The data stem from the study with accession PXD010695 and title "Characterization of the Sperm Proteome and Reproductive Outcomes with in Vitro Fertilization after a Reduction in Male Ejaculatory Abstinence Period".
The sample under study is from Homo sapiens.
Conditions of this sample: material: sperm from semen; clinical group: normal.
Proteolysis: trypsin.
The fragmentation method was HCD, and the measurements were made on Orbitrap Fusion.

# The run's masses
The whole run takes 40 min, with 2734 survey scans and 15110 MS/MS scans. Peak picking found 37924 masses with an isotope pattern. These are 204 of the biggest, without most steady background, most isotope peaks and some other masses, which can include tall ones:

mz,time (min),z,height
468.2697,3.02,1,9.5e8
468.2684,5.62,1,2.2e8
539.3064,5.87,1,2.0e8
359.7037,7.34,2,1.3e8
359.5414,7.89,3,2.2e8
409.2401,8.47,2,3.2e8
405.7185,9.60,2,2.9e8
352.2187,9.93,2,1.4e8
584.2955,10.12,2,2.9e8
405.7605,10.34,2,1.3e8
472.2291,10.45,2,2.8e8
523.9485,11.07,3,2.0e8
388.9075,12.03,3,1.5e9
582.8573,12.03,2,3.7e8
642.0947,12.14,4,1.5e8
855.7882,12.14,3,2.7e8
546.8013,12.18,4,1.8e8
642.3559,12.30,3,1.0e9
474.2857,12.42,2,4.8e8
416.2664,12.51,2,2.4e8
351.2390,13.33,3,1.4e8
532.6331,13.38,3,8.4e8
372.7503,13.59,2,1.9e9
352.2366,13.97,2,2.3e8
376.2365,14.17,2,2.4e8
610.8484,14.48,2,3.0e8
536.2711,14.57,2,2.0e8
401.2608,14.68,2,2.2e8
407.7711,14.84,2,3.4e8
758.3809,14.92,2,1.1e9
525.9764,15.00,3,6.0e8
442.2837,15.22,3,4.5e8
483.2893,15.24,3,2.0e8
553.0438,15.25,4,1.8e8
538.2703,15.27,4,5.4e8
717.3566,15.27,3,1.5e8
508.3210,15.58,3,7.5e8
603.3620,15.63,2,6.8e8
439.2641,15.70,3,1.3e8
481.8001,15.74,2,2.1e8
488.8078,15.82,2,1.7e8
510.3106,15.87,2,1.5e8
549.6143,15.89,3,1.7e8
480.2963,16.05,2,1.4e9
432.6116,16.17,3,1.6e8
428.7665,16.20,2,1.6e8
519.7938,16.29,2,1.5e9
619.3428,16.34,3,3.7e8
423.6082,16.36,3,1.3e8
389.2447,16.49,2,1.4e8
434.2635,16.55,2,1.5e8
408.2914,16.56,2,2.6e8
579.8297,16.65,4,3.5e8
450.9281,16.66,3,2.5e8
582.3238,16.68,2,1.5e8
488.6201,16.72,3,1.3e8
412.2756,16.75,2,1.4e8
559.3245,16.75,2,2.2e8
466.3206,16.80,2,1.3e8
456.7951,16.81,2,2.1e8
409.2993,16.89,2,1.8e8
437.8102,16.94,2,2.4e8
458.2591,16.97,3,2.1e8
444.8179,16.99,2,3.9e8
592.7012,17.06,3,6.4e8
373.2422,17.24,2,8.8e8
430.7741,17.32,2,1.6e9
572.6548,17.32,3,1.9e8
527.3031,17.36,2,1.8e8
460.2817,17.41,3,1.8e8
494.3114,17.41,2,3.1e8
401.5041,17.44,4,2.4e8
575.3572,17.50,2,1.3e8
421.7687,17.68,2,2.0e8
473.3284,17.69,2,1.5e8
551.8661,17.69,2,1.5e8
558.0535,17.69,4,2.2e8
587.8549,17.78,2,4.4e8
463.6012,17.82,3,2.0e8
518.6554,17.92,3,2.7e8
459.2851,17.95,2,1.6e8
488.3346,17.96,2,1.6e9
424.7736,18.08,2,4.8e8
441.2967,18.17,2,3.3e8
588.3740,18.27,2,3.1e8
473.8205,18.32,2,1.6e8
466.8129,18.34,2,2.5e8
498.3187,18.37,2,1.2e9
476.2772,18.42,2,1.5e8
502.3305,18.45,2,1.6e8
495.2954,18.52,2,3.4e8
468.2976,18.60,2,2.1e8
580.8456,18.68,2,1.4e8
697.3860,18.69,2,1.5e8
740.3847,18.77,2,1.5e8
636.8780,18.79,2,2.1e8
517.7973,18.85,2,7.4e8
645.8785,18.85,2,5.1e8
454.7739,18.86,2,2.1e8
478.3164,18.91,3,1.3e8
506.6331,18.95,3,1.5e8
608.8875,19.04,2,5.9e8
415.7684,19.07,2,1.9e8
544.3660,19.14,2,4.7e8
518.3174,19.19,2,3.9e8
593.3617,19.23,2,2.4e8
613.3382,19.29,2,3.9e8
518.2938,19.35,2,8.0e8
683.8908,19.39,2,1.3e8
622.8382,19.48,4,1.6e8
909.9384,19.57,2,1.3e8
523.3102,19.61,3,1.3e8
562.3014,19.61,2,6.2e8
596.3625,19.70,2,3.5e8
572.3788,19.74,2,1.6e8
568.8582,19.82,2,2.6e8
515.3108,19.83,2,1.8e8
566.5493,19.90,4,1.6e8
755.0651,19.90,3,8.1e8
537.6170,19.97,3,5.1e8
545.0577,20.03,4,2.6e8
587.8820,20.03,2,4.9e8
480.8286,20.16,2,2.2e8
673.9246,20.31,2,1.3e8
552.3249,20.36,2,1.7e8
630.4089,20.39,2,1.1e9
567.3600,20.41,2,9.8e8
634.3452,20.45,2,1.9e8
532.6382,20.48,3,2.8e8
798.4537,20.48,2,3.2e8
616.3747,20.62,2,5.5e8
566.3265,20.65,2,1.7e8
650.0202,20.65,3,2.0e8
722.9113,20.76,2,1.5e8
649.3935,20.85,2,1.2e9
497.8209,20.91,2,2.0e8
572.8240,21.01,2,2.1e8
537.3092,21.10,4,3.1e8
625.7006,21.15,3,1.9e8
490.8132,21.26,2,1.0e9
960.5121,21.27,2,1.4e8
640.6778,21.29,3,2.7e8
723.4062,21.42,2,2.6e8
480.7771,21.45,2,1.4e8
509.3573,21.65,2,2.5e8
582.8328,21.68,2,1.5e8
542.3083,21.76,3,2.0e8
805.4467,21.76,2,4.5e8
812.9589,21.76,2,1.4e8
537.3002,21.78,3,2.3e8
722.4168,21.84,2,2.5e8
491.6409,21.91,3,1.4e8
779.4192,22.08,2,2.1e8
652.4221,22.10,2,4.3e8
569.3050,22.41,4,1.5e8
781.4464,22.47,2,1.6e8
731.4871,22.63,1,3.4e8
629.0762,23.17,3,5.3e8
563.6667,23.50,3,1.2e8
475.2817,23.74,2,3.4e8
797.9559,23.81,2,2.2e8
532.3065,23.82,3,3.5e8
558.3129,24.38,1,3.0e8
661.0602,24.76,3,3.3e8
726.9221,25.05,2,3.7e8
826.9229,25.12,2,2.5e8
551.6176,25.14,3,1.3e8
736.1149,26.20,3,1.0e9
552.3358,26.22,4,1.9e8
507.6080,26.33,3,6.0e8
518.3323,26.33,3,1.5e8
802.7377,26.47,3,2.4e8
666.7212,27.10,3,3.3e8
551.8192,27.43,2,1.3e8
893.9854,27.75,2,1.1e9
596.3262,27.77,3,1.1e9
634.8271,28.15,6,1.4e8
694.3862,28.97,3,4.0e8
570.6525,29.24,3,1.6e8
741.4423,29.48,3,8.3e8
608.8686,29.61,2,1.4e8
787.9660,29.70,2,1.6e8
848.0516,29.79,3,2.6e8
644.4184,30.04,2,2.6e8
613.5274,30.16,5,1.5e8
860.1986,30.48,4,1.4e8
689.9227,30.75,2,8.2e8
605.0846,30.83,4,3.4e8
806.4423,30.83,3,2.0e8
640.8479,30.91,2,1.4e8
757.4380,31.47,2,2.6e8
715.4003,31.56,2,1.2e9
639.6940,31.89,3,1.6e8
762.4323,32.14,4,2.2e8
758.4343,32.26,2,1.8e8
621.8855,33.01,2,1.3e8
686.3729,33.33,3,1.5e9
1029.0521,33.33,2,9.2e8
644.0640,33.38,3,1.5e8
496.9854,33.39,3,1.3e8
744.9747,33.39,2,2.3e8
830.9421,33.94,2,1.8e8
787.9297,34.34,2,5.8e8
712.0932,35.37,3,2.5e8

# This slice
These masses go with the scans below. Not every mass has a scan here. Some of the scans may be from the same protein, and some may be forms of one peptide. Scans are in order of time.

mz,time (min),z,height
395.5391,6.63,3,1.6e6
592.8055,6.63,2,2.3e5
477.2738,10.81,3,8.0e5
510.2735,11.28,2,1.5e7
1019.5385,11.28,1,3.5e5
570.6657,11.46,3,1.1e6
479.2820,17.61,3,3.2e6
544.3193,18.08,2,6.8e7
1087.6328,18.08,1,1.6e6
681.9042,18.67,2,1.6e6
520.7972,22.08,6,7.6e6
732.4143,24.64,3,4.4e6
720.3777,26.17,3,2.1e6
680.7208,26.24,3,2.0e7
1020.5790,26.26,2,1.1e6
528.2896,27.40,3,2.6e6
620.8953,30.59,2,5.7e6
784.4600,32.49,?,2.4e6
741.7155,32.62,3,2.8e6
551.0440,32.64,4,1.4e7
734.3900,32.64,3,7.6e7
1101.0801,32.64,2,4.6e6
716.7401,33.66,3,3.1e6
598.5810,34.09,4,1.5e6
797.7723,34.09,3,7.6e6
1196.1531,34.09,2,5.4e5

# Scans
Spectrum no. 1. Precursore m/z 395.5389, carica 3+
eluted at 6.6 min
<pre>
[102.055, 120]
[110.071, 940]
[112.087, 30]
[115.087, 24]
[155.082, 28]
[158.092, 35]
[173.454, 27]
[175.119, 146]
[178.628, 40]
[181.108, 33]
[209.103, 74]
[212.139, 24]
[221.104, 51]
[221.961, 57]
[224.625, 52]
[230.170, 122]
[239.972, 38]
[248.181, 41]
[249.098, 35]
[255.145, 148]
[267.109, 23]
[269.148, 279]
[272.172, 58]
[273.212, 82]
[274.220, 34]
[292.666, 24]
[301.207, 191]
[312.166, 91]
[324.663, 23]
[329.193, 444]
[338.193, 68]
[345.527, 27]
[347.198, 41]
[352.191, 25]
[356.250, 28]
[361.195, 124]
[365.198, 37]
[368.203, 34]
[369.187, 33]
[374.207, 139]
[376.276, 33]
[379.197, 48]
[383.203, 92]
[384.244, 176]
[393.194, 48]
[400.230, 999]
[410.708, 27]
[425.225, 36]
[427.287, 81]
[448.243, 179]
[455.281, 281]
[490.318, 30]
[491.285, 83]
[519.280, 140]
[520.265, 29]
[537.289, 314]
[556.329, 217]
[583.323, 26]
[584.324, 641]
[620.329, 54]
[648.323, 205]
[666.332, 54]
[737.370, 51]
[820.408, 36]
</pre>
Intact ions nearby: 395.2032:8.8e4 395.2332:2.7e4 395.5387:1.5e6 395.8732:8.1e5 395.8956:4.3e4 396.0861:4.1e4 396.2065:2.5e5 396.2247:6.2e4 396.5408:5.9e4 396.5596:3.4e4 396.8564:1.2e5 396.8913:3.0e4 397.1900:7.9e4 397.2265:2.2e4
Likeliest peptide: [TMT6plex]-AM[Oxidation]AEHAGPR
Est. probability: 99%
From: Maestro heat-like repeat-containing protein family member 1 (MROH1, Q8NDA8)
Peak annotations: y1 = 175.119, y2 = 272.172, y3 = 329.193, y4 = 400.230, y5 = 537.289, y5++ = 269.148, y6 = 666.332, y7 = 737.370, y7++ = 369.187, b1 = 301.207, b2 = 448.243, b3 = 519.280, b4 = 648.323, b5++ = 393.194, y1-NH3 = 158.092, y2-NH3 = 255.145, y3-NH3 = 312.166, y4-NH3 = 383.203, y5-NH3 = 520.265, y6-H2O++ = 324.663, y8-CH4SO = 820.408, b2-CH4SO = 384.244, b3-CH4SO = 455.281, b4-CH4SO = 584.324, a1 = 273.212, a3 = 491.285, a4 = 620.329, parent-CH4SO+++ = 374.207, int. GP = 155.082, int. HA-CO = 181.108, int. HA = 209.103, int. EH-H2O = 249.098, int. EH = 267.109, Imm-E = 102.055, Imm-H = 110.071, Imm-R-NH3 = 112.087, cleaved tag = 230.170

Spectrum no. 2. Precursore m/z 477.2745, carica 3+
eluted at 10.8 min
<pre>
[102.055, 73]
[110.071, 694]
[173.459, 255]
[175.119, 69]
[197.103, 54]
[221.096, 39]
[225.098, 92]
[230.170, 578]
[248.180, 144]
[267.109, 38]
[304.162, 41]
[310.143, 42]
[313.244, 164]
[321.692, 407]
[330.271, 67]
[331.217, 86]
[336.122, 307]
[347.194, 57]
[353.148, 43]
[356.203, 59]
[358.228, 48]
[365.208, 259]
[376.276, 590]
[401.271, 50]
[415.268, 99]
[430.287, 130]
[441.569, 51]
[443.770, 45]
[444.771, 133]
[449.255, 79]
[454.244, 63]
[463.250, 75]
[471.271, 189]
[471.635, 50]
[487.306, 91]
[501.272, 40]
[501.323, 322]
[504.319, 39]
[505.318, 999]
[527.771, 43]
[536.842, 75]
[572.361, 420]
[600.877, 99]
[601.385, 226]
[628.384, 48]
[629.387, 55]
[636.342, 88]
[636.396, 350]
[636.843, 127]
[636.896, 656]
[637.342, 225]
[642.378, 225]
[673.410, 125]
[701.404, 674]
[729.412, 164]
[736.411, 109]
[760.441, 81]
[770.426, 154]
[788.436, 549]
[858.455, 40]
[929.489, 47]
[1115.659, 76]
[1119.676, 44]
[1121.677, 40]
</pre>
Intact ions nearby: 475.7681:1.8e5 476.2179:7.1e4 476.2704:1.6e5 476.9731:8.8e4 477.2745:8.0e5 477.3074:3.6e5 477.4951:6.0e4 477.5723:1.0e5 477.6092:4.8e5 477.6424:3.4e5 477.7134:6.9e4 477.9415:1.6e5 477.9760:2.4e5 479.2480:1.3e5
Likeliest peptide: [TMT6plex]-TVAAESHEK[TMT6plex]
Est. probability: 99%
From: Unconventional myosin-IXb (MYO9B, Q13459)
Peak annotations: y1 = 376.276, y2 = 505.318, y3 = 642.378, y3++ = 321.692, y4 = 729.412, y4++ = 365.208, y5 = 858.455, y6 = 929.489, b1 = 331.217, b2 = 430.287, b3 = 501.323, b4 = 572.361, b5 = 701.404, b6 = 788.436, b7++ = 463.250, b8++ = 527.771, y2-H2O = 487.306, y4-H2O++ = 356.203, b6-H2O = 770.426, b7-H2O++ = 454.244, a5 = 673.410, a6 = 760.441, parent-H2O+++ = 471.271, int. SH-CO = 197.103, int. SH = 225.098, int. HE = 267.109, Imm-E = 102.055, Imm-H = 110.071, cleaved tag = 230.170

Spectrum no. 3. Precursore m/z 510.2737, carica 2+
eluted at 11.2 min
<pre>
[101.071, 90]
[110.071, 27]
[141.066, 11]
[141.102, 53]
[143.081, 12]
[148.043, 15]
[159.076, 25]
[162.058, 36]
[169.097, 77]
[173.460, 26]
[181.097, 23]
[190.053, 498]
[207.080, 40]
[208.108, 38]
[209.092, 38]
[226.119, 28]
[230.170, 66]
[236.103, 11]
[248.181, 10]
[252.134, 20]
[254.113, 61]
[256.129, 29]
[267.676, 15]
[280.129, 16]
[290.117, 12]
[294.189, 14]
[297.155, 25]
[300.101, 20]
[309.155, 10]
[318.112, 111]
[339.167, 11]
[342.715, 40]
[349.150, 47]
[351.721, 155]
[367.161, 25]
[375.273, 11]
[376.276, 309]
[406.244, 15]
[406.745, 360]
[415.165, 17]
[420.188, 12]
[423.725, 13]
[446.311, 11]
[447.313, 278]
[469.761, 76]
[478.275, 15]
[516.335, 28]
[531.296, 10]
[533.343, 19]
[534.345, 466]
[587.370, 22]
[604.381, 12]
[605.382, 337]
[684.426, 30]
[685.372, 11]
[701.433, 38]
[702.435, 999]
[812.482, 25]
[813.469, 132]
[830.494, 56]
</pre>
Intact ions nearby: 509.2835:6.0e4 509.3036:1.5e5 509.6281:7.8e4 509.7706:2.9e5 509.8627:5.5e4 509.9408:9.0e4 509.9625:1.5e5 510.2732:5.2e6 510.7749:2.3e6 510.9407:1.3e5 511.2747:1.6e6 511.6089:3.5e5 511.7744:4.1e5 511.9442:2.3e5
Likeliest peptide: [Acetyl]-M[Oxidation]QPASAK[TMT6plex]
Est. probability: 99%
From: Prostaglandin E synthase 3 (PTGES3, Q15185)
Peak annotations: y1 = 376.276, y2 = 447.313, y3 = 534.345, y4 = 605.382, y5 = 702.435, y5++ = 351.721, y6 = 830.494, b1 = 190.053, b2 = 318.112, b3 = 415.165, y3-H2O = 516.335, y4-H2O = 587.370, y4-H2O++ = 294.189, y5-H2O = 684.426, y5-H2O++ = 342.715, y6-H2O = 812.482, y6-NH3 = 813.469, y6-H2O++ = 406.745, b2-CH4SO = 254.113, b2-H2O = 300.101, a1 = 162.058, a2 = 290.117, parent-CH4SO++ = 478.275, int. AS-H2O = 141.066, int. PA-CO = 141.102, int. AS = 159.076, int. PA = 169.097, int. QP = 226.119, int. PAS = 256.129, int. QPA = 297.155, Imm-Q = 101.071, cleaved tag = 230.170

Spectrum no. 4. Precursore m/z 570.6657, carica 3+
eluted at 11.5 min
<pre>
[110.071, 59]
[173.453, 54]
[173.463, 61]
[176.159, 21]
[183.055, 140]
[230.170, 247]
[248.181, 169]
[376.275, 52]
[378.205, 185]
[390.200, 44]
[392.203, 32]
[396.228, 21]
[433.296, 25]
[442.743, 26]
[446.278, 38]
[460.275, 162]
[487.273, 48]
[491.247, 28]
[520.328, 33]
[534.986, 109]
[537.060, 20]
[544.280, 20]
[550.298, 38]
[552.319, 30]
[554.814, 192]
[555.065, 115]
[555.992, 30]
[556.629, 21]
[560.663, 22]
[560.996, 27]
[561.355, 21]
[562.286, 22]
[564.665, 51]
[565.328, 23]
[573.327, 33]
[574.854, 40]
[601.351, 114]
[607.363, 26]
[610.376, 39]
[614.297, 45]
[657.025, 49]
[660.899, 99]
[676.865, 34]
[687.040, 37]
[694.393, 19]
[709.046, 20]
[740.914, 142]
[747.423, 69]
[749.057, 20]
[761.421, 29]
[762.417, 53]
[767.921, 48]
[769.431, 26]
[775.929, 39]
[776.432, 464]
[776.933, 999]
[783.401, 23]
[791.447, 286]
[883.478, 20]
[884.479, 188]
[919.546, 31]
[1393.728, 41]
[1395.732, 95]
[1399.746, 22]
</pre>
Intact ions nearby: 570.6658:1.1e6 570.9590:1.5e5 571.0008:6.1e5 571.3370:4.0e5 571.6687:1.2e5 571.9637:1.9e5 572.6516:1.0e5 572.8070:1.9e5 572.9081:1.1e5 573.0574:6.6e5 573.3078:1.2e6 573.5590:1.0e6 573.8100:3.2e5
Likeliest peptide: [TMT6plex]-C[Carbamidomethyl]TAK[TMT6plex]PSSSGK[TMT6plex]
Est. probability: 99%
From: Serine/threonine-protein phosphatase 2A 56 kDa regulatory subunit delta isoform (PPP2R5D, Q14738)
Peak annotations: y1 = 376.275, y2 = 433.296, y3 = 520.328, y4 = 607.363, y5 = 694.393, y6 = 791.447, y6++ = 396.228, y7++ = 574.854, y8++ = 610.376, y9++ = 660.899, b1 = 390.200, b2 = 491.247, b3 = 562.286, b4 = 919.546, b4++ = 460.275, b6++ = 552.319, b3-H2O = 544.280, parent-H2O+++ = 564.665, cleaved tag = 230.170

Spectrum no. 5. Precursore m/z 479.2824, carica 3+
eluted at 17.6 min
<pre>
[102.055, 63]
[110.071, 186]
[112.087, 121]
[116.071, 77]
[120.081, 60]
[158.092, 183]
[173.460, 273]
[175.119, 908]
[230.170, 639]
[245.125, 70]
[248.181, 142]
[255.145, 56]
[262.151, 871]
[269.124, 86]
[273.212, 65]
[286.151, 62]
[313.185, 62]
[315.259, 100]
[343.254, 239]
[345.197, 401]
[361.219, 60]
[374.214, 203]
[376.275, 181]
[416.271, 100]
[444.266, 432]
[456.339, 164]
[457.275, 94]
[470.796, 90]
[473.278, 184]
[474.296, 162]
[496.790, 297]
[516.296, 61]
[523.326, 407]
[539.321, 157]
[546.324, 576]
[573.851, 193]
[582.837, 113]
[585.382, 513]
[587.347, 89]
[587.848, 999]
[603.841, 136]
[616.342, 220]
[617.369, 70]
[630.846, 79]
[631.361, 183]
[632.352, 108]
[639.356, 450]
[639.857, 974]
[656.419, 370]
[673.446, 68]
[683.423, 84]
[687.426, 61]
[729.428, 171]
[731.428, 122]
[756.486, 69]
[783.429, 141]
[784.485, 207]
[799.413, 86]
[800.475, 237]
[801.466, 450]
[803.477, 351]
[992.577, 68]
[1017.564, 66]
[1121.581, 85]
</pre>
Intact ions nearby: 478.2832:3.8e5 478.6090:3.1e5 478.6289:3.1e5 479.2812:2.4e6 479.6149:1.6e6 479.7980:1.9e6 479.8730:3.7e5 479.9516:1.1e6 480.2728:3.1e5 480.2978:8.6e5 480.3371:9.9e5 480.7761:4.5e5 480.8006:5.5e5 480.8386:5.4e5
Likeliest peptide: [TMT6plex]-DVPFK[TMT6plex]ESR
Est. probability: 98%
From: Maestro heat-like repeat-containing protein family member 1 (MROH1, Q8NDA8)
Peak annotations: y1 = 175.119, y2 = 262.151, y6 = 992.577, y6++ = 496.790, y7++ = 546.324, b1 = 345.197, b2 = 444.266, b5++ = 523.326, b6++ = 587.848, b7++ = 631.361, y1-NH3 = 158.092, y2-NH3 = 245.125, y4-NH3 = 731.428, a2 = 416.271, parent-H2O+++ = 473.278, Imm-E = 102.055, Imm-R-NH3 = 112.087, Imm-F = 120.081, cleaved tag = 230.170

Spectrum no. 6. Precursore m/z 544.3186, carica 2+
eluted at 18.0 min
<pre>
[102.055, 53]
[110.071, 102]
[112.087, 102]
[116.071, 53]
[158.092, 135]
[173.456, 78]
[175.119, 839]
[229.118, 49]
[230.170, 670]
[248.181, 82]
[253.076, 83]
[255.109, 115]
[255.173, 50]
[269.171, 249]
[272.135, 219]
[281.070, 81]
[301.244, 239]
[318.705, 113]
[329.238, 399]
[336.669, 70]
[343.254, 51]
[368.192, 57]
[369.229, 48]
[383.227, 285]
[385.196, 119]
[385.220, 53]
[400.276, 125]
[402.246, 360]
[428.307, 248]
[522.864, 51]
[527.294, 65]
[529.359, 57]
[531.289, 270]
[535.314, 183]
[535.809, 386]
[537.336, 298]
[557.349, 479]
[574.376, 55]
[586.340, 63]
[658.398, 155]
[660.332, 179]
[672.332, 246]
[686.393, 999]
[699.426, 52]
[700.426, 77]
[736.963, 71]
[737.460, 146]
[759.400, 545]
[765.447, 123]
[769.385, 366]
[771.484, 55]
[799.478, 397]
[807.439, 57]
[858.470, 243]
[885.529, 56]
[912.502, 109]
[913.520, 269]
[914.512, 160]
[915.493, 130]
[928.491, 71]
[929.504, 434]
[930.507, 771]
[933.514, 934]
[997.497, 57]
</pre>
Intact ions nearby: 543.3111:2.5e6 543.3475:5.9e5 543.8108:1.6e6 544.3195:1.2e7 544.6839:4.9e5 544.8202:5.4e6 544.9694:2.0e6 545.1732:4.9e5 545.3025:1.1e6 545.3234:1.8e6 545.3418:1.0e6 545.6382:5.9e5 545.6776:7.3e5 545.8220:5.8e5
Likeliest peptide: [TMT6plex]-VVEELNR
Est. probability: 99%
From: Dipeptidase 3 (DPEP3, Q9H4B8)
Peak annotations: y1 = 175.119, y3 = 402.246, y4 = 531.289, y5 = 660.332, y6 = 759.400, b1 = 329.238, b2 = 428.307, b3 = 557.349, b4 = 686.393, b5 = 799.478, b6 = 913.520, y1-NH3 = 158.092, y2-NH3 = 272.135, y3-NH3 = 385.220, a1 = 301.244, a3 = 529.359, a4 = 658.398, a5 = 771.484, a6 = 885.529, parent-H2O++ = 535.314, parent-NH3++ = 535.809, int. VE = 229.118, Imm-E = 102.055, Imm-R-NH3 = 112.087, cleaved tag = 230.170

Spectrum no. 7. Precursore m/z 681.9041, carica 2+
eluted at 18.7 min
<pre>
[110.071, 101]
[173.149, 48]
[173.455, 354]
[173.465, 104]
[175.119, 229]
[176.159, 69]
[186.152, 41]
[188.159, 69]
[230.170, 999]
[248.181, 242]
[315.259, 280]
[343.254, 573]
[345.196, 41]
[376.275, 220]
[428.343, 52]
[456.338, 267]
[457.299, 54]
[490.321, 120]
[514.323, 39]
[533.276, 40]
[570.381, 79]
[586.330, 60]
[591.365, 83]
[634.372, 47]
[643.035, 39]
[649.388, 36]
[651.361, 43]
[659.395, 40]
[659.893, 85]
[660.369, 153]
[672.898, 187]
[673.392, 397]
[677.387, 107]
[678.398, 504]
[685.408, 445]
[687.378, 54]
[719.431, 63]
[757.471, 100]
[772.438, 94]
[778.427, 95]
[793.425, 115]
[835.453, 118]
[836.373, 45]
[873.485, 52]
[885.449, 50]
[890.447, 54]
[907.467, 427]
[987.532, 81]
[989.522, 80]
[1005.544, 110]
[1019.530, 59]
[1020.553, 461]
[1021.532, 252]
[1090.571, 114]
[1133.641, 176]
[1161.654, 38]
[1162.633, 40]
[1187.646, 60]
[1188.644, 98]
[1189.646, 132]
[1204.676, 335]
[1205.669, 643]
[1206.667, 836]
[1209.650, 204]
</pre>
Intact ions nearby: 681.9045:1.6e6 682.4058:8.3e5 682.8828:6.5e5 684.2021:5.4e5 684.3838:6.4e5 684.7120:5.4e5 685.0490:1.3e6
Likeliest peptide: [TMT6plex]-LINDSTNK[TMT6plex]
Est. probability: 99%
From: Protein disulfide-isomerase-like protein of the testis (PDILT, Q8N807)
Peak annotations: y1 = 376.275, y2 = 490.321, y3 = 591.365, y4 = 678.398, y5 = 793.425, y6 = 907.467, y7 = 1020.553, b1 = 343.254, b2 = 456.338, b3 = 570.381, b4 = 685.408, b5 = 772.438, b6 = 873.485, b7 = 987.532, y6-NH3 = 890.447, a1 = 315.259, a2 = 428.343, parent-H2O++ = 672.898, parent-NH3++ = 673.392, cleaved tag = 230.170

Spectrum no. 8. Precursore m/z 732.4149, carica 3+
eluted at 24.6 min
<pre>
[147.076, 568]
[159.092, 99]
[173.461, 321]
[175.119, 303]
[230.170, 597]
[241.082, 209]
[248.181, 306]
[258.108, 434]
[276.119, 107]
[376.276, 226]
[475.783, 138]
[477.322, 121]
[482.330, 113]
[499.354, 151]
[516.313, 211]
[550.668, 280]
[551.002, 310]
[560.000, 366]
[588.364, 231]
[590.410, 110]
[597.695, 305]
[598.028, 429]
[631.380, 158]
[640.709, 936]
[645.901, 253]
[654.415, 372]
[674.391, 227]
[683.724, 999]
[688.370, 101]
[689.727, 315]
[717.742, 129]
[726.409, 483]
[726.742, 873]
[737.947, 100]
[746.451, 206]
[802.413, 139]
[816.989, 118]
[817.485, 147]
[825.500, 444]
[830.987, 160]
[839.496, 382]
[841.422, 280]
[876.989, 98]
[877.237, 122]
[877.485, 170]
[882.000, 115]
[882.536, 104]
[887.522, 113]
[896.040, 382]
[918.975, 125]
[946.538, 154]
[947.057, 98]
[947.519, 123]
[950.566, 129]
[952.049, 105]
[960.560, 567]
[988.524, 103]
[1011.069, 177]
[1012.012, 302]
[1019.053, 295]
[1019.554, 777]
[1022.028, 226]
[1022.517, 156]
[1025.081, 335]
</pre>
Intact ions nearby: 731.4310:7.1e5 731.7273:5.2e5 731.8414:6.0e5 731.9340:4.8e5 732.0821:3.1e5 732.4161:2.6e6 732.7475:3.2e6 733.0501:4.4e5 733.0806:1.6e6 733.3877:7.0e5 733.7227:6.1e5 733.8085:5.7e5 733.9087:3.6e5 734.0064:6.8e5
Likeliest peptide: [TMT6plex]-LRPPGAEK[TMT6plex]PSWLEEQ
Est. probability: 99%
From: Arfaptin-2 (ARFIP2, P53365)
Peak annotations: y1 = 147.076, y2 = 276.119, b2 = 499.354, b7 = 950.566, b7++ = 475.783, b8++ = 654.415, b10++ = 746.451, b11++ = 839.496, b12++ = 896.040, b13++ = 960.560, b14++ = 1025.081, y2-H2O = 258.108, b2-NH3 = 482.330, b8-NH3++ = 645.901, b10-NH3++ = 737.947, b11-NH3++ = 830.987, b12-NH3++ = 887.522, b13-NH3++ = 952.049, parent-H2O+++ = 726.409, parent-NH3+++ = 726.742, Imm-W = 159.092, cleaved tag = 230.170

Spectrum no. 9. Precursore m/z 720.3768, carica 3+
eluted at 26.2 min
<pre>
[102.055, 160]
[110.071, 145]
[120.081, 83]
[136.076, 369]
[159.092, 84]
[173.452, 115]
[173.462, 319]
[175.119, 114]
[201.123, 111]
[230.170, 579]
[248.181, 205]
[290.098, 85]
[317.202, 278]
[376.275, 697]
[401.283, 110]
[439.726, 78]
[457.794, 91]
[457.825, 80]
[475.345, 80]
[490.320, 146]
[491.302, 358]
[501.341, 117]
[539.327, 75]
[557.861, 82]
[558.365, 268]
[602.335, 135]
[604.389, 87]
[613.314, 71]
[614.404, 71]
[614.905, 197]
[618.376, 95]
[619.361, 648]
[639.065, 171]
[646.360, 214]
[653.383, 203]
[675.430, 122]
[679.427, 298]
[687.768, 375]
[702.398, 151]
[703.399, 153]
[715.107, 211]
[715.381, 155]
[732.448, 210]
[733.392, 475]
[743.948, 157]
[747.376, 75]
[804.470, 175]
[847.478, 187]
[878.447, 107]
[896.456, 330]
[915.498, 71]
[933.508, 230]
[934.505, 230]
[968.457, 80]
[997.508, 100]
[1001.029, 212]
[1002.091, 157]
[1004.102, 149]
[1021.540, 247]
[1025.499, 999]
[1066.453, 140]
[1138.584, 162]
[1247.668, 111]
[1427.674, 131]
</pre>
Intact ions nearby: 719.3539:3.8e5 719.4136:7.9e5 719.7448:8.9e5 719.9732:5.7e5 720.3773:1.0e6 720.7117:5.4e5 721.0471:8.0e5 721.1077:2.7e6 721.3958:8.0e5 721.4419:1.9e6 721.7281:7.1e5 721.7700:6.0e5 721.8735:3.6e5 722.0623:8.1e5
Likeliest peptide: [TMT6plex]-SLSESYELSSDLQDK[TMT6plex]
Est. probability: 99%
From: IQ motif and SEC7 domain-containing protein 1 (IQSEC1, Q6DN90)
Peak annotations: y1 = 376.275, y2 = 491.302, y3 = 619.361, y4 = 732.448, y5 = 847.478, y6 = 934.505, y7 = 1021.540, b1 = 317.202, b4 = 646.360, b5 = 733.392, b6 = 896.456, b7 = 1025.499, b8 = 1138.584, b11 = 1427.674, y3-NH3 = 602.335, b5-H2O = 715.381, b6-H2O = 878.447, a7 = 997.508, int. LS = 201.123, int. SSD = 290.098, Imm-E = 102.055, Imm-Y = 136.076, cleaved tag = 230.170

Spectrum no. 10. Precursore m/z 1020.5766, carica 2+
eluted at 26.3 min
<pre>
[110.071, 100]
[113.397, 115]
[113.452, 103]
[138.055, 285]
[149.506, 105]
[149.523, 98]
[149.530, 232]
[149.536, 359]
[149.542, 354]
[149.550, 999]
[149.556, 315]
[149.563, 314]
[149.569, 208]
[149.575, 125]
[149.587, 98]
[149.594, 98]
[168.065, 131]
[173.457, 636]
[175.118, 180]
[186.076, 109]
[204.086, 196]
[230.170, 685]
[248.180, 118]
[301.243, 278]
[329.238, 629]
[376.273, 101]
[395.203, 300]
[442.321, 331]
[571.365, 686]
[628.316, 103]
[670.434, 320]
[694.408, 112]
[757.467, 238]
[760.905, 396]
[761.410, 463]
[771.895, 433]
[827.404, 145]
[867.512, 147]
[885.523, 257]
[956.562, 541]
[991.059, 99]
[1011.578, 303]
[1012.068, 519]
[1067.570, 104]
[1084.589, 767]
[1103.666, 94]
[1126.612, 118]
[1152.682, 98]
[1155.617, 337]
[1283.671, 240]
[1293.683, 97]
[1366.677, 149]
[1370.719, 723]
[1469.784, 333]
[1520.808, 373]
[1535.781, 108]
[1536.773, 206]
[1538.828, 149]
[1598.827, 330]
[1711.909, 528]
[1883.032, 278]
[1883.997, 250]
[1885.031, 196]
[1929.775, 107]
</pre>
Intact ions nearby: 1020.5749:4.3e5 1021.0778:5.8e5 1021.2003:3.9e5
Likeliest peptide: [TMT6plex]-VLEVSQAPVIFSHSAAR
Est. probability: 99%
From: Dipeptidase 3 (DPEP3, Q9H4B8)
Peak annotations: y1 = 175.118, y6 = 628.316, y10 = 1084.589, y11 = 1155.617, y13 = 1370.719, y14 = 1469.784, y15 = 1598.827, y16 = 1711.909, b1 = 329.238, b2 = 442.321, b3 = 571.365, b4 = 670.434, b5 = 757.467, b6 = 885.523, b7 = 956.562, b9 = 1152.682, y10-NH3 = 1067.570, b6-H2O = 867.512, a1 = 301.243, parent-H2O++ = 1011.578, parent-NH3++ = 1012.068, Imm-H = 110.071, cleaved tag = 230.170

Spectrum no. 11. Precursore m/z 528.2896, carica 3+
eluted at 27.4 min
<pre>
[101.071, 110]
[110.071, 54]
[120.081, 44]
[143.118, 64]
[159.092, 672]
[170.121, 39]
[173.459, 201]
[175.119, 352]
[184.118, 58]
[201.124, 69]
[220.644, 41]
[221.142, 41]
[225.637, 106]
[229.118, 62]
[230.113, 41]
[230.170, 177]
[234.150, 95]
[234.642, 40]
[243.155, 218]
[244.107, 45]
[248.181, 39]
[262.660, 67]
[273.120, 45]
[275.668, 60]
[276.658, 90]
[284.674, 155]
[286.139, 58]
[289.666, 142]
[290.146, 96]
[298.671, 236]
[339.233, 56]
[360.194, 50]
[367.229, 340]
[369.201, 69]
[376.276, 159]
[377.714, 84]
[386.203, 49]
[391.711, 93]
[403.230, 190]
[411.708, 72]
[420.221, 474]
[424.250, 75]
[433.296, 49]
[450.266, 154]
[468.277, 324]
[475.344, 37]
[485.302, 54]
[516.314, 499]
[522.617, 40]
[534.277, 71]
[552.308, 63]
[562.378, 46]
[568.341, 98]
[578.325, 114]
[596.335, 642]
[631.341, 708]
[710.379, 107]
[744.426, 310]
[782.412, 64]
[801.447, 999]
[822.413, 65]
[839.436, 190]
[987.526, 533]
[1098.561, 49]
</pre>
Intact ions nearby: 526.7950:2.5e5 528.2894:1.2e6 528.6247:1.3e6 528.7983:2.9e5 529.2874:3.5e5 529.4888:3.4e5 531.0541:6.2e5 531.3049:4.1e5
Likeliest peptide: [TMT6plex]-HTQWGLDLLDR
Est. probability: 99%
From: Cdc42-interacting protein 4 (TRIP10, Q15642)
Peak annotations: y1 = 175.119, y2 = 290.146, y3 = 403.230, y4 = 516.314, y5 = 631.341, y6 = 744.426, y7 = 801.447, y8 = 987.526, b1 = 367.229, b1++ = 184.118, b2 = 468.277, b2++ = 234.642, b3 = 596.335, b3++ = 298.671, b4 = 782.412, b4++ = 391.711, b5 = 839.436, b5++ = 420.221, b7++ = 534.277, y2-NH3 = 273.120, y3-NH3 = 386.203, y9-NH3 = 1098.561, b2-H2O = 450.266, b2-H2O++ = 225.637, b3-H2O = 578.325, b3-H2O++ = 289.666, b5-NH3 = 822.413, b5-NH3++ = 411.708, a1 = 339.233, a3 = 568.341, parent-NH3+++ = 522.617, int. LD-CO = 201.124, int. LD = 229.118, int. TQ = 230.113, int. WG = 244.107, int. GLD = 286.139, Imm-Q = 101.071, Imm-H = 110.071, Imm-W = 159.092, cleaved tag = 230.170

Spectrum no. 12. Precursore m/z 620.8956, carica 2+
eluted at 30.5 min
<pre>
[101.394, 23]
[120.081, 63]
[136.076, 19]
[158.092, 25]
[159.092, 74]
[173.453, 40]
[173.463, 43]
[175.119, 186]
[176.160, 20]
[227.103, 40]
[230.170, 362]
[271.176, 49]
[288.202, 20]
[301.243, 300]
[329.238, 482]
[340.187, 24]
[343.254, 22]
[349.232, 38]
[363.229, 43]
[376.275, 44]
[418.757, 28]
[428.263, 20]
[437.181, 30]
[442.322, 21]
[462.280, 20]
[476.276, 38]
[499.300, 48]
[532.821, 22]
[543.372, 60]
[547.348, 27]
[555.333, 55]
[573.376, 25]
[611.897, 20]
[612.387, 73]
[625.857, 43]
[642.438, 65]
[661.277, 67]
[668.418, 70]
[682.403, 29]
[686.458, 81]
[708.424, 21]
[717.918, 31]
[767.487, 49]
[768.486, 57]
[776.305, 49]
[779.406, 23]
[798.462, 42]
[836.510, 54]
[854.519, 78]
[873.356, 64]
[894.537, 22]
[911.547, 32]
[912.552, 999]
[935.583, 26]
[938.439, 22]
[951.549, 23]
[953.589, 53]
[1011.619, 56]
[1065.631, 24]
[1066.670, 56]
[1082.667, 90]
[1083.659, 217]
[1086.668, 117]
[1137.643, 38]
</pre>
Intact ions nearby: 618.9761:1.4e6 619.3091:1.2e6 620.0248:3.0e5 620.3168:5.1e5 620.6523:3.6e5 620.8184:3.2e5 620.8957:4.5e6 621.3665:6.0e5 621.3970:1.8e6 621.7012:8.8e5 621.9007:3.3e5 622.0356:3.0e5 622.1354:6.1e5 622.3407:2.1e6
Likeliest peptide: [TMT6plex]-VPEIVSVLR
Est. probability: 99%
From: Maestro heat-like repeat-containing protein family member 1 (MROH1, Q8NDA8)
Peak annotations: y1 = 175.119, y2 = 288.202, y5 = 573.376, y6 = 686.458, y8 = 912.552, b1 = 329.238, b3 = 555.333, b4 = 668.418, b5 = 767.487, b6 = 854.519, b7 = 953.589, b8 = 1066.670, y1-NH3 = 158.092, y2-NH3 = 271.176, y8-H2O = 894.537, b6-H2O = 836.510, b7-H2O = 935.583, a1 = 301.243, parent-NH3++ = 612.387, int. PE = 227.103, int. PEI = 340.187, cleaved tag = 230.170
Apparently also in the isolation window: [TMT6plex]-RIPEPELWLAVGPR (3+, m/z 621.37): y4 = 428.263, y5 = 499.300, y7 = 798.462, y8 = 911.547, b6 = 951.549, y10 = 1137.643

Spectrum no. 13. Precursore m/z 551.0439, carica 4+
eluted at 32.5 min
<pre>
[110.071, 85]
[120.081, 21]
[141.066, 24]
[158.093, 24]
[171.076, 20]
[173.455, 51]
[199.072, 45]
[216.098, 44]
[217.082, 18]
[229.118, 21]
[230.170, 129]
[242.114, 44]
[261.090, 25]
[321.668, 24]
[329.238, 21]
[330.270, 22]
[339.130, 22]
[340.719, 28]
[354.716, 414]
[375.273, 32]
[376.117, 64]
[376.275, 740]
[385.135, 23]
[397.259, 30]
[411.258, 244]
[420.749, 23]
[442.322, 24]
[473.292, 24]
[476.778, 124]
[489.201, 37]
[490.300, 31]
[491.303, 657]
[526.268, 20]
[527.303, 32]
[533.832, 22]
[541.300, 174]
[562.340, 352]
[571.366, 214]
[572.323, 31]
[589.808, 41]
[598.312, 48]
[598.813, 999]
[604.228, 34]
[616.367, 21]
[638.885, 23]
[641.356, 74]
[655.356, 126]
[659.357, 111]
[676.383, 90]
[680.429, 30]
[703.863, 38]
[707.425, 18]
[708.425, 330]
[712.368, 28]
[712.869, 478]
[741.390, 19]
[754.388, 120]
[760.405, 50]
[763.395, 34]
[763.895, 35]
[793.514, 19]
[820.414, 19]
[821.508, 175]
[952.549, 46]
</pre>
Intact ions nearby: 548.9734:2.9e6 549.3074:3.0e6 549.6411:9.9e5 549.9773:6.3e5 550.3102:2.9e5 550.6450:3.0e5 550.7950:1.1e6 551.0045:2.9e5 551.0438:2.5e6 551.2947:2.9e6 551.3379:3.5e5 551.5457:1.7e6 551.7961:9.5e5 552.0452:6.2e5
Likeliest peptide: [TMT6plex]-VIEHIMEDLDTNADK[TMT6plex]
Est. probability: 99%
From: Protein S100-A9 (S100A9, P06702)
Peak annotations: y1 = 376.275, y2 = 491.303, y3 = 562.340, y4 = 676.383, b1 = 329.238, b2 = 442.322, b3 = 571.366, b4 = 708.425, b4++ = 354.716, b5 = 821.508, b5++ = 411.258, b6 = 952.549, b6++ = 476.778, b7++ = 541.300, b8++ = 598.813, b9++ = 655.356, b10++ = 712.869, b11++ = 763.395, b12++ = 820.414, y2-H2O = 473.292, y4-NH3 = 659.357, y5-NH3 = 760.405, b8-H2O++ = 589.808, b10-H2O++ = 703.863, b11-H2O++ = 754.388, a4 = 680.429, a5 = 793.514, int. DT-H2O = 199.072, int. TN = 216.098, int. DT = 217.082, int. DL = 229.118, int. ME = 261.090, int. MED = 376.117, int. IMED = 489.201, Imm-H = 110.071, cleaved tag = 230.170, b11++ isotope = 763.895

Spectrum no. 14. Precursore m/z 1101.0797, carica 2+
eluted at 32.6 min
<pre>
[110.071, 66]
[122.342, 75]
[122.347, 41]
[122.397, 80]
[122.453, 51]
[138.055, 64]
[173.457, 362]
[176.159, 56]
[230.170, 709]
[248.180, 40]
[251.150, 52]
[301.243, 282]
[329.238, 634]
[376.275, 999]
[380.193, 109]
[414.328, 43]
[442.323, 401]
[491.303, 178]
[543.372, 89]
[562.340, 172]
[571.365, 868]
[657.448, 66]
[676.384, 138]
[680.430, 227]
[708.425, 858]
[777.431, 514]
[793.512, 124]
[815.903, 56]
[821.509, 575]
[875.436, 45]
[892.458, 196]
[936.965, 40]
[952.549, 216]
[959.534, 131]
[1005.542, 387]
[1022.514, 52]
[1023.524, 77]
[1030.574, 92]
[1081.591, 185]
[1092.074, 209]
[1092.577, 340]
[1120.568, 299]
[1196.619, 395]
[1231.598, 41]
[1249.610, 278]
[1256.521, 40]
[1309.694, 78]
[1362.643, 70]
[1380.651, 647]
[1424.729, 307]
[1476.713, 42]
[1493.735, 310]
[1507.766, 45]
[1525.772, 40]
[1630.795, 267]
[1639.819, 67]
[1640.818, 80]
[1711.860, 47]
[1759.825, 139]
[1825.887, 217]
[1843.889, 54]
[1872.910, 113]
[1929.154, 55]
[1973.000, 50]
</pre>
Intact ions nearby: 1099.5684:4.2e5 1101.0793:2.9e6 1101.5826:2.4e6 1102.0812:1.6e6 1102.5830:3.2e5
Same neutral mass as scan 13, at another charge and at about the same time. Shared peaks include that scan's b3, b4, b5, b6, y1, y2, y3 and y4.
Likeliest peptide: [TMT6plex]-VIEHIMEDLDTNADK[TMT6plex]
Est. probability: 99%
From: Protein S100-A9 (S100A9, P06702)
Peak annotations: y1 = 376.275, y2 = 491.303, y3 = 562.340, y4 = 676.384, y5 = 777.431, y6 = 892.458, y7 = 1005.542, y8 = 1120.568, y9 = 1249.610, y10 = 1380.651, y11 = 1493.735, y12 = 1630.795, y12++ = 815.903, y13 = 1759.825, y14 = 1872.910, y14++ = 936.965, b1 = 329.238, b2 = 442.323, b3 = 571.365, b4 = 708.425, b5 = 821.509, b6 = 952.549, b7 = 1081.591, b8 = 1196.619, b9 = 1309.694, b10 = 1424.729, b11 = 1525.772, b12 = 1639.819, b14 = 1825.887, y6-NH3 = 875.436, y9-H2O = 1231.598, y10-H2O = 1362.643, y11-NH3 = 1476.713, b11-H2O = 1507.766, a1 = 301.243, a2 = 414.328, a3 = 543.372, a4 = 680.430, a5 = 793.512, parent-H2O++ = 1092.074, parent-NH3++ = 1092.577, int. HI = 251.150, int. IEH = 380.193, Imm-H = 110.071, cleaved tag = 230.170, b12 isotope = 1640.818

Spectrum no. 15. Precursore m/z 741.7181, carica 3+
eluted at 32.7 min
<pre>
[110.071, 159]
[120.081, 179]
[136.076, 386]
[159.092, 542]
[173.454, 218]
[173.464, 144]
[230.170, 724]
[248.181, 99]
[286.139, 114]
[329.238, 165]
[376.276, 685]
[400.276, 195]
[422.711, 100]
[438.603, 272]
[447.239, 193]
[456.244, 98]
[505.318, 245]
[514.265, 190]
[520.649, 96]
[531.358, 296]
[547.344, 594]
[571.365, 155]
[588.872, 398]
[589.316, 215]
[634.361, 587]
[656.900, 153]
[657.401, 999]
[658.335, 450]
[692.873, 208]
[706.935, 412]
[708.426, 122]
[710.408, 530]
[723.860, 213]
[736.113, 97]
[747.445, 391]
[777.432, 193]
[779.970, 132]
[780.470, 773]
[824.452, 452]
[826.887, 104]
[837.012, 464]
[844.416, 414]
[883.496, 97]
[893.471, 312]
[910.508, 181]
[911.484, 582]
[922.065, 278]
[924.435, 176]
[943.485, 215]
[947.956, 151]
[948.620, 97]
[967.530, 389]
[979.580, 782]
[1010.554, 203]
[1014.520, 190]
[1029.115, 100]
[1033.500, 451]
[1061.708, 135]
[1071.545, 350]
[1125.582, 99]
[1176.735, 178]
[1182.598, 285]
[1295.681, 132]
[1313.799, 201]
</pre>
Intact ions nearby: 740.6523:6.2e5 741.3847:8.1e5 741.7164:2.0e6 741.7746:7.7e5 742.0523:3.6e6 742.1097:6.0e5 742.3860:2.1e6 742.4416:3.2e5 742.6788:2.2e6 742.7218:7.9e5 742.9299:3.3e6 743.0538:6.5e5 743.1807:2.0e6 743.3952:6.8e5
Likeliest peptide: [TMT6plex]-VIEHIMEDLDTNADK[TMT6plex] plus a sodium ion in place of a proton (+21.982 Da), site not determined
Est. probability: 30%
From: Protein S100-A9 (S100A9, P06702), if the peptide is right
Peak annotations: y1 = 376.276, y5 = 777.432, y12++ = 826.887, y14++ = 947.956, b1 = 329.238, b3 = 571.365, b4 = 708.426, b10++ = 723.860, b14++ = 924.435, Imm-H = 110.071, cleaved tag = 230.170

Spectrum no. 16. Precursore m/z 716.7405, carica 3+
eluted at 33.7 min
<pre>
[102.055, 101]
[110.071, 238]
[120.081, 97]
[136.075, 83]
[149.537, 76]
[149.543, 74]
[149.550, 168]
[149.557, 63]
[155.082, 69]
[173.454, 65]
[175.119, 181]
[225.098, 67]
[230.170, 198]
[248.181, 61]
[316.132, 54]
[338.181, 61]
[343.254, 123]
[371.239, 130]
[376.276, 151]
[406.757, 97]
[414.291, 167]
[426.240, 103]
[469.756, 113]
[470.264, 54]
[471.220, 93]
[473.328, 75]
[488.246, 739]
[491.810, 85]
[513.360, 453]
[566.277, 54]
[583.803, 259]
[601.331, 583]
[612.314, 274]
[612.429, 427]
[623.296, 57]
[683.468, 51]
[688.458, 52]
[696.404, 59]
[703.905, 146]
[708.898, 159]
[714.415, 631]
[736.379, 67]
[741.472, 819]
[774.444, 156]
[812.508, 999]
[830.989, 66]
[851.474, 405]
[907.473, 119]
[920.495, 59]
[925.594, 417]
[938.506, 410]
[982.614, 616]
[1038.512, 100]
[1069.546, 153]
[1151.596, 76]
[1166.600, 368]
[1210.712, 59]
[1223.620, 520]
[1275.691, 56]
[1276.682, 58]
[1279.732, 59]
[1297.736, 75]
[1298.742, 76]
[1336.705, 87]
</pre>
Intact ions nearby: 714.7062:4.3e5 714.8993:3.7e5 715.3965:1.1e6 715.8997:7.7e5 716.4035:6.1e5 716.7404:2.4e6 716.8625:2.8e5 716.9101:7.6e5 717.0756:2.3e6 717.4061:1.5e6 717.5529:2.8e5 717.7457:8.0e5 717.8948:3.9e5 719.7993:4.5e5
Likeliest peptide: [TMT6plex]-LAVVEALGPMSHLLPSER
Est. probability: 99%
From: Maestro heat-like repeat-containing protein family member 1 (MROH1, Q8NDA8)
Peak annotations: y1 = 175.119, y4 = 488.246, y5 = 601.331, y6 = 714.415, y7 = 851.474, y7++ = 426.240, y8 = 938.506, y8++ = 469.756, y9 = 1069.546, y10 = 1166.600, y10++ = 583.803, y11 = 1223.620, y11++ = 612.314, y12 = 1336.705, b1 = 343.254, b2 = 414.291, b3 = 513.360, b4 = 612.429, b5 = 741.472, b6 = 812.508, b7 = 925.594, b8 = 982.614, b10 = 1210.712, b11 = 1297.736, b13++ = 774.444, b14++ = 830.989, y4-NH3 = 471.220, y6-H2O = 696.404, y8-H2O = 920.495, b11-H2O = 1279.732, b12-H2O++ = 708.898, int. GP = 155.082, int. SH = 225.098, int. PMS = 316.132, int. SHL = 338.181, int. PMSHL = 566.277, Imm-E = 102.055, Imm-H = 110.071, cleaved tag = 230.170, b11 isotope = 1298.742

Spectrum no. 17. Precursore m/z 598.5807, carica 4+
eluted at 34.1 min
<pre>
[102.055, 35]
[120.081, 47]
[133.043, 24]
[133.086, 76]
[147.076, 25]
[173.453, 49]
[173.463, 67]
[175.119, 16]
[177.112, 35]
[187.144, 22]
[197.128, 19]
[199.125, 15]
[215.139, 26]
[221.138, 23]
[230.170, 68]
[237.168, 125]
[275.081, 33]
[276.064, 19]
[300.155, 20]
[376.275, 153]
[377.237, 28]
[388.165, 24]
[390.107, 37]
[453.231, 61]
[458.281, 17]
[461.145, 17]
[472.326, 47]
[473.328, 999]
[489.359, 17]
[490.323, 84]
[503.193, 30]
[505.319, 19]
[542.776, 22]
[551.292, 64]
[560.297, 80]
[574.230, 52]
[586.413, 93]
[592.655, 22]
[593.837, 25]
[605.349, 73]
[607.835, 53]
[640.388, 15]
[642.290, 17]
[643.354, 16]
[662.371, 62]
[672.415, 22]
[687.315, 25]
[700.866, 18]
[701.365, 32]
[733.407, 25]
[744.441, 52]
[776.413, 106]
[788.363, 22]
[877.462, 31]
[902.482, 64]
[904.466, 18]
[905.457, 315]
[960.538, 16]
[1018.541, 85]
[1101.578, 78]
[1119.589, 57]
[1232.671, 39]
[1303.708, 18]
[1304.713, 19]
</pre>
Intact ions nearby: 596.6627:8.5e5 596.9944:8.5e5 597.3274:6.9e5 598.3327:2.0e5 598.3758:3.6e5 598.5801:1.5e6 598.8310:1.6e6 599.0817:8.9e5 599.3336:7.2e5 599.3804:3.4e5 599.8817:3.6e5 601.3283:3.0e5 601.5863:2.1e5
Likeliest peptide: [TMT6plex]-FLDGNELTLADC[Carbamidomethyl]NLLPK[TMT6plex]
Est. probability: 99%
From: Chloride intracellular channel protein 1 (CLIC1, O00299)
Peak annotations: y1 = 376.275, y2 = 473.328, y2++ = 237.168, y3 = 586.413, b1 = 377.237, b2 = 490.323, b3 = 605.349, b4 = 662.371, b5 = 776.413, b6 = 905.457, b7 = 1018.541, b8 = 1119.589, b9 = 1232.671, b10 = 1303.708, b8-H2O = 1101.578, a6 = 877.462, int. LT-CO = 187.144, int. LT-H2O = 197.128, int. LT = 215.139, int. C[Carbamidomethyl]N = 275.081, int. DC[Carbamidomethyl] = 276.064, int. LAD = 300.155, int. C[Carbamidomethyl]NL = 388.165, int. DC[Carbamidomethyl]N = 390.107, int. ADC[Carbamidomethyl]N = 461.145, int. DC[Carbamidomethyl]NL = 503.193, Imm-E = 102.055, Imm-F = 120.081, Imm-C(cam) = 133.043, cleaved tag = 230.170, b10 isotope = 1304.713

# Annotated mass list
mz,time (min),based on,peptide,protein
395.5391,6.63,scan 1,[TMT6plex]-AM[Oxidation]AEHAGPR,MROH1
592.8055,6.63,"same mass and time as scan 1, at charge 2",[TMT6plex]-AM[Oxidation]AEHAGPR,MROH1
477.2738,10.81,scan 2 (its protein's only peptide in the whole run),[TMT6plex]-TVAAESHEK[TMT6plex],MYO9B (rests on one peptide)
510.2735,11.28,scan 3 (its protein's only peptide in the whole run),[Acetyl]-M[Oxidation]QPASAK[TMT6plex],PTGES3 (rests on one peptide)
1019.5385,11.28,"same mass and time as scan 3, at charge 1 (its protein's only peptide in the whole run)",[Acetyl]-M[Oxidation]QPASAK[TMT6plex],PTGES3 (rests on one peptide)
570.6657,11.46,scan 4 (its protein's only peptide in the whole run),[TMT6plex]-C[Carbamidomethyl]TAK[TMT6plex]PSSSGK[TMT6plex],PPP2R5D (rests on one peptide)
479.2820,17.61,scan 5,[TMT6plex]-DVPFK[TMT6plex]ESR,MROH1
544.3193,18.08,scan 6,[TMT6plex]-VVEELNR,DPEP3
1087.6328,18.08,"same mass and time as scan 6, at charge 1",[TMT6plex]-VVEELNR,DPEP3
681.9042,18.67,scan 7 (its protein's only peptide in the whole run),[TMT6plex]-LINDSTNK[TMT6plex],PDILT (rests on one peptide)
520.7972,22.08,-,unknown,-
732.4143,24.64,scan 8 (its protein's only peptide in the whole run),[TMT6plex]-LRPPGAEK[TMT6plex]PSWLEEQ,ARFIP2 (rests on one peptide)
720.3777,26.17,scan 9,[TMT6plex]-SLSESYELSSDLQDK[TMT6plex],IQSEC1
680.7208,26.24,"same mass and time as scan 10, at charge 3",[TMT6plex]-VLEVSQAPVIFSHSAAR,DPEP3
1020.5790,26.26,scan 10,[TMT6plex]-VLEVSQAPVIFSHSAAR,DPEP3
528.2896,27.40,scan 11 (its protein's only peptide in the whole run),[TMT6plex]-HTQWGLDLLDR,TRIP10 (rests on one peptide)
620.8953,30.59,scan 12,[TMT6plex]-VPEIVSVLR,MROH1
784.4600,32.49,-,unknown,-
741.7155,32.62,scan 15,"[TMT6plex]-VIEHIMEDLDTNADK[TMT6plex] and a sodium ion in place of a proton (+21.982 Da), position not fixed by the fragments (only a guess)","S100A9, if the peptide is right"
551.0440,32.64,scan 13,[TMT6plex]-VIEHIMEDLDTNADK[TMT6plex],S100A9
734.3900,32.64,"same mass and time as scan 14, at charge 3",[TMT6plex]-VIEHIMEDLDTNADK[TMT6plex],S100A9
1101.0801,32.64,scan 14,[TMT6plex]-VIEHIMEDLDTNADK[TMT6plex],S100A9
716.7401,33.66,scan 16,[TMT6plex]-LAVVEALGPMSHLLPSER,MROH1
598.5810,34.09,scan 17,[TMT6plex]-FLDGNELTLADC[Carbamidomethyl]NLLPK[TMT6plex],CLIC1
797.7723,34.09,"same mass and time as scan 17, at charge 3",[TMT6plex]-FLDGNELTLADC[Carbamidomethyl]NLLPK[TMT6plex],CLIC1
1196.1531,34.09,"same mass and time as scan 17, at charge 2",[TMT6plex]-FLDGNELTLADC[Carbamidomethyl]NLLPK[TMT6plex],CLIC1

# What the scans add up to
- Scans 1, 5, 12 and 16: 4 peptides of Maestro heat-like repeat-containing protein family member 1 (MROH1, Q8NDA8). These scans cover residues 241-258, 1092-1100, 1173-1180 and 1311-1319 of its 1641 residues.
- Scans 6 and 10: 2 peptides of Dipeptidase 3 (DPEP3, Q9H4B8). These scans cover residues 254-260 and 278-294 of its 488 residues.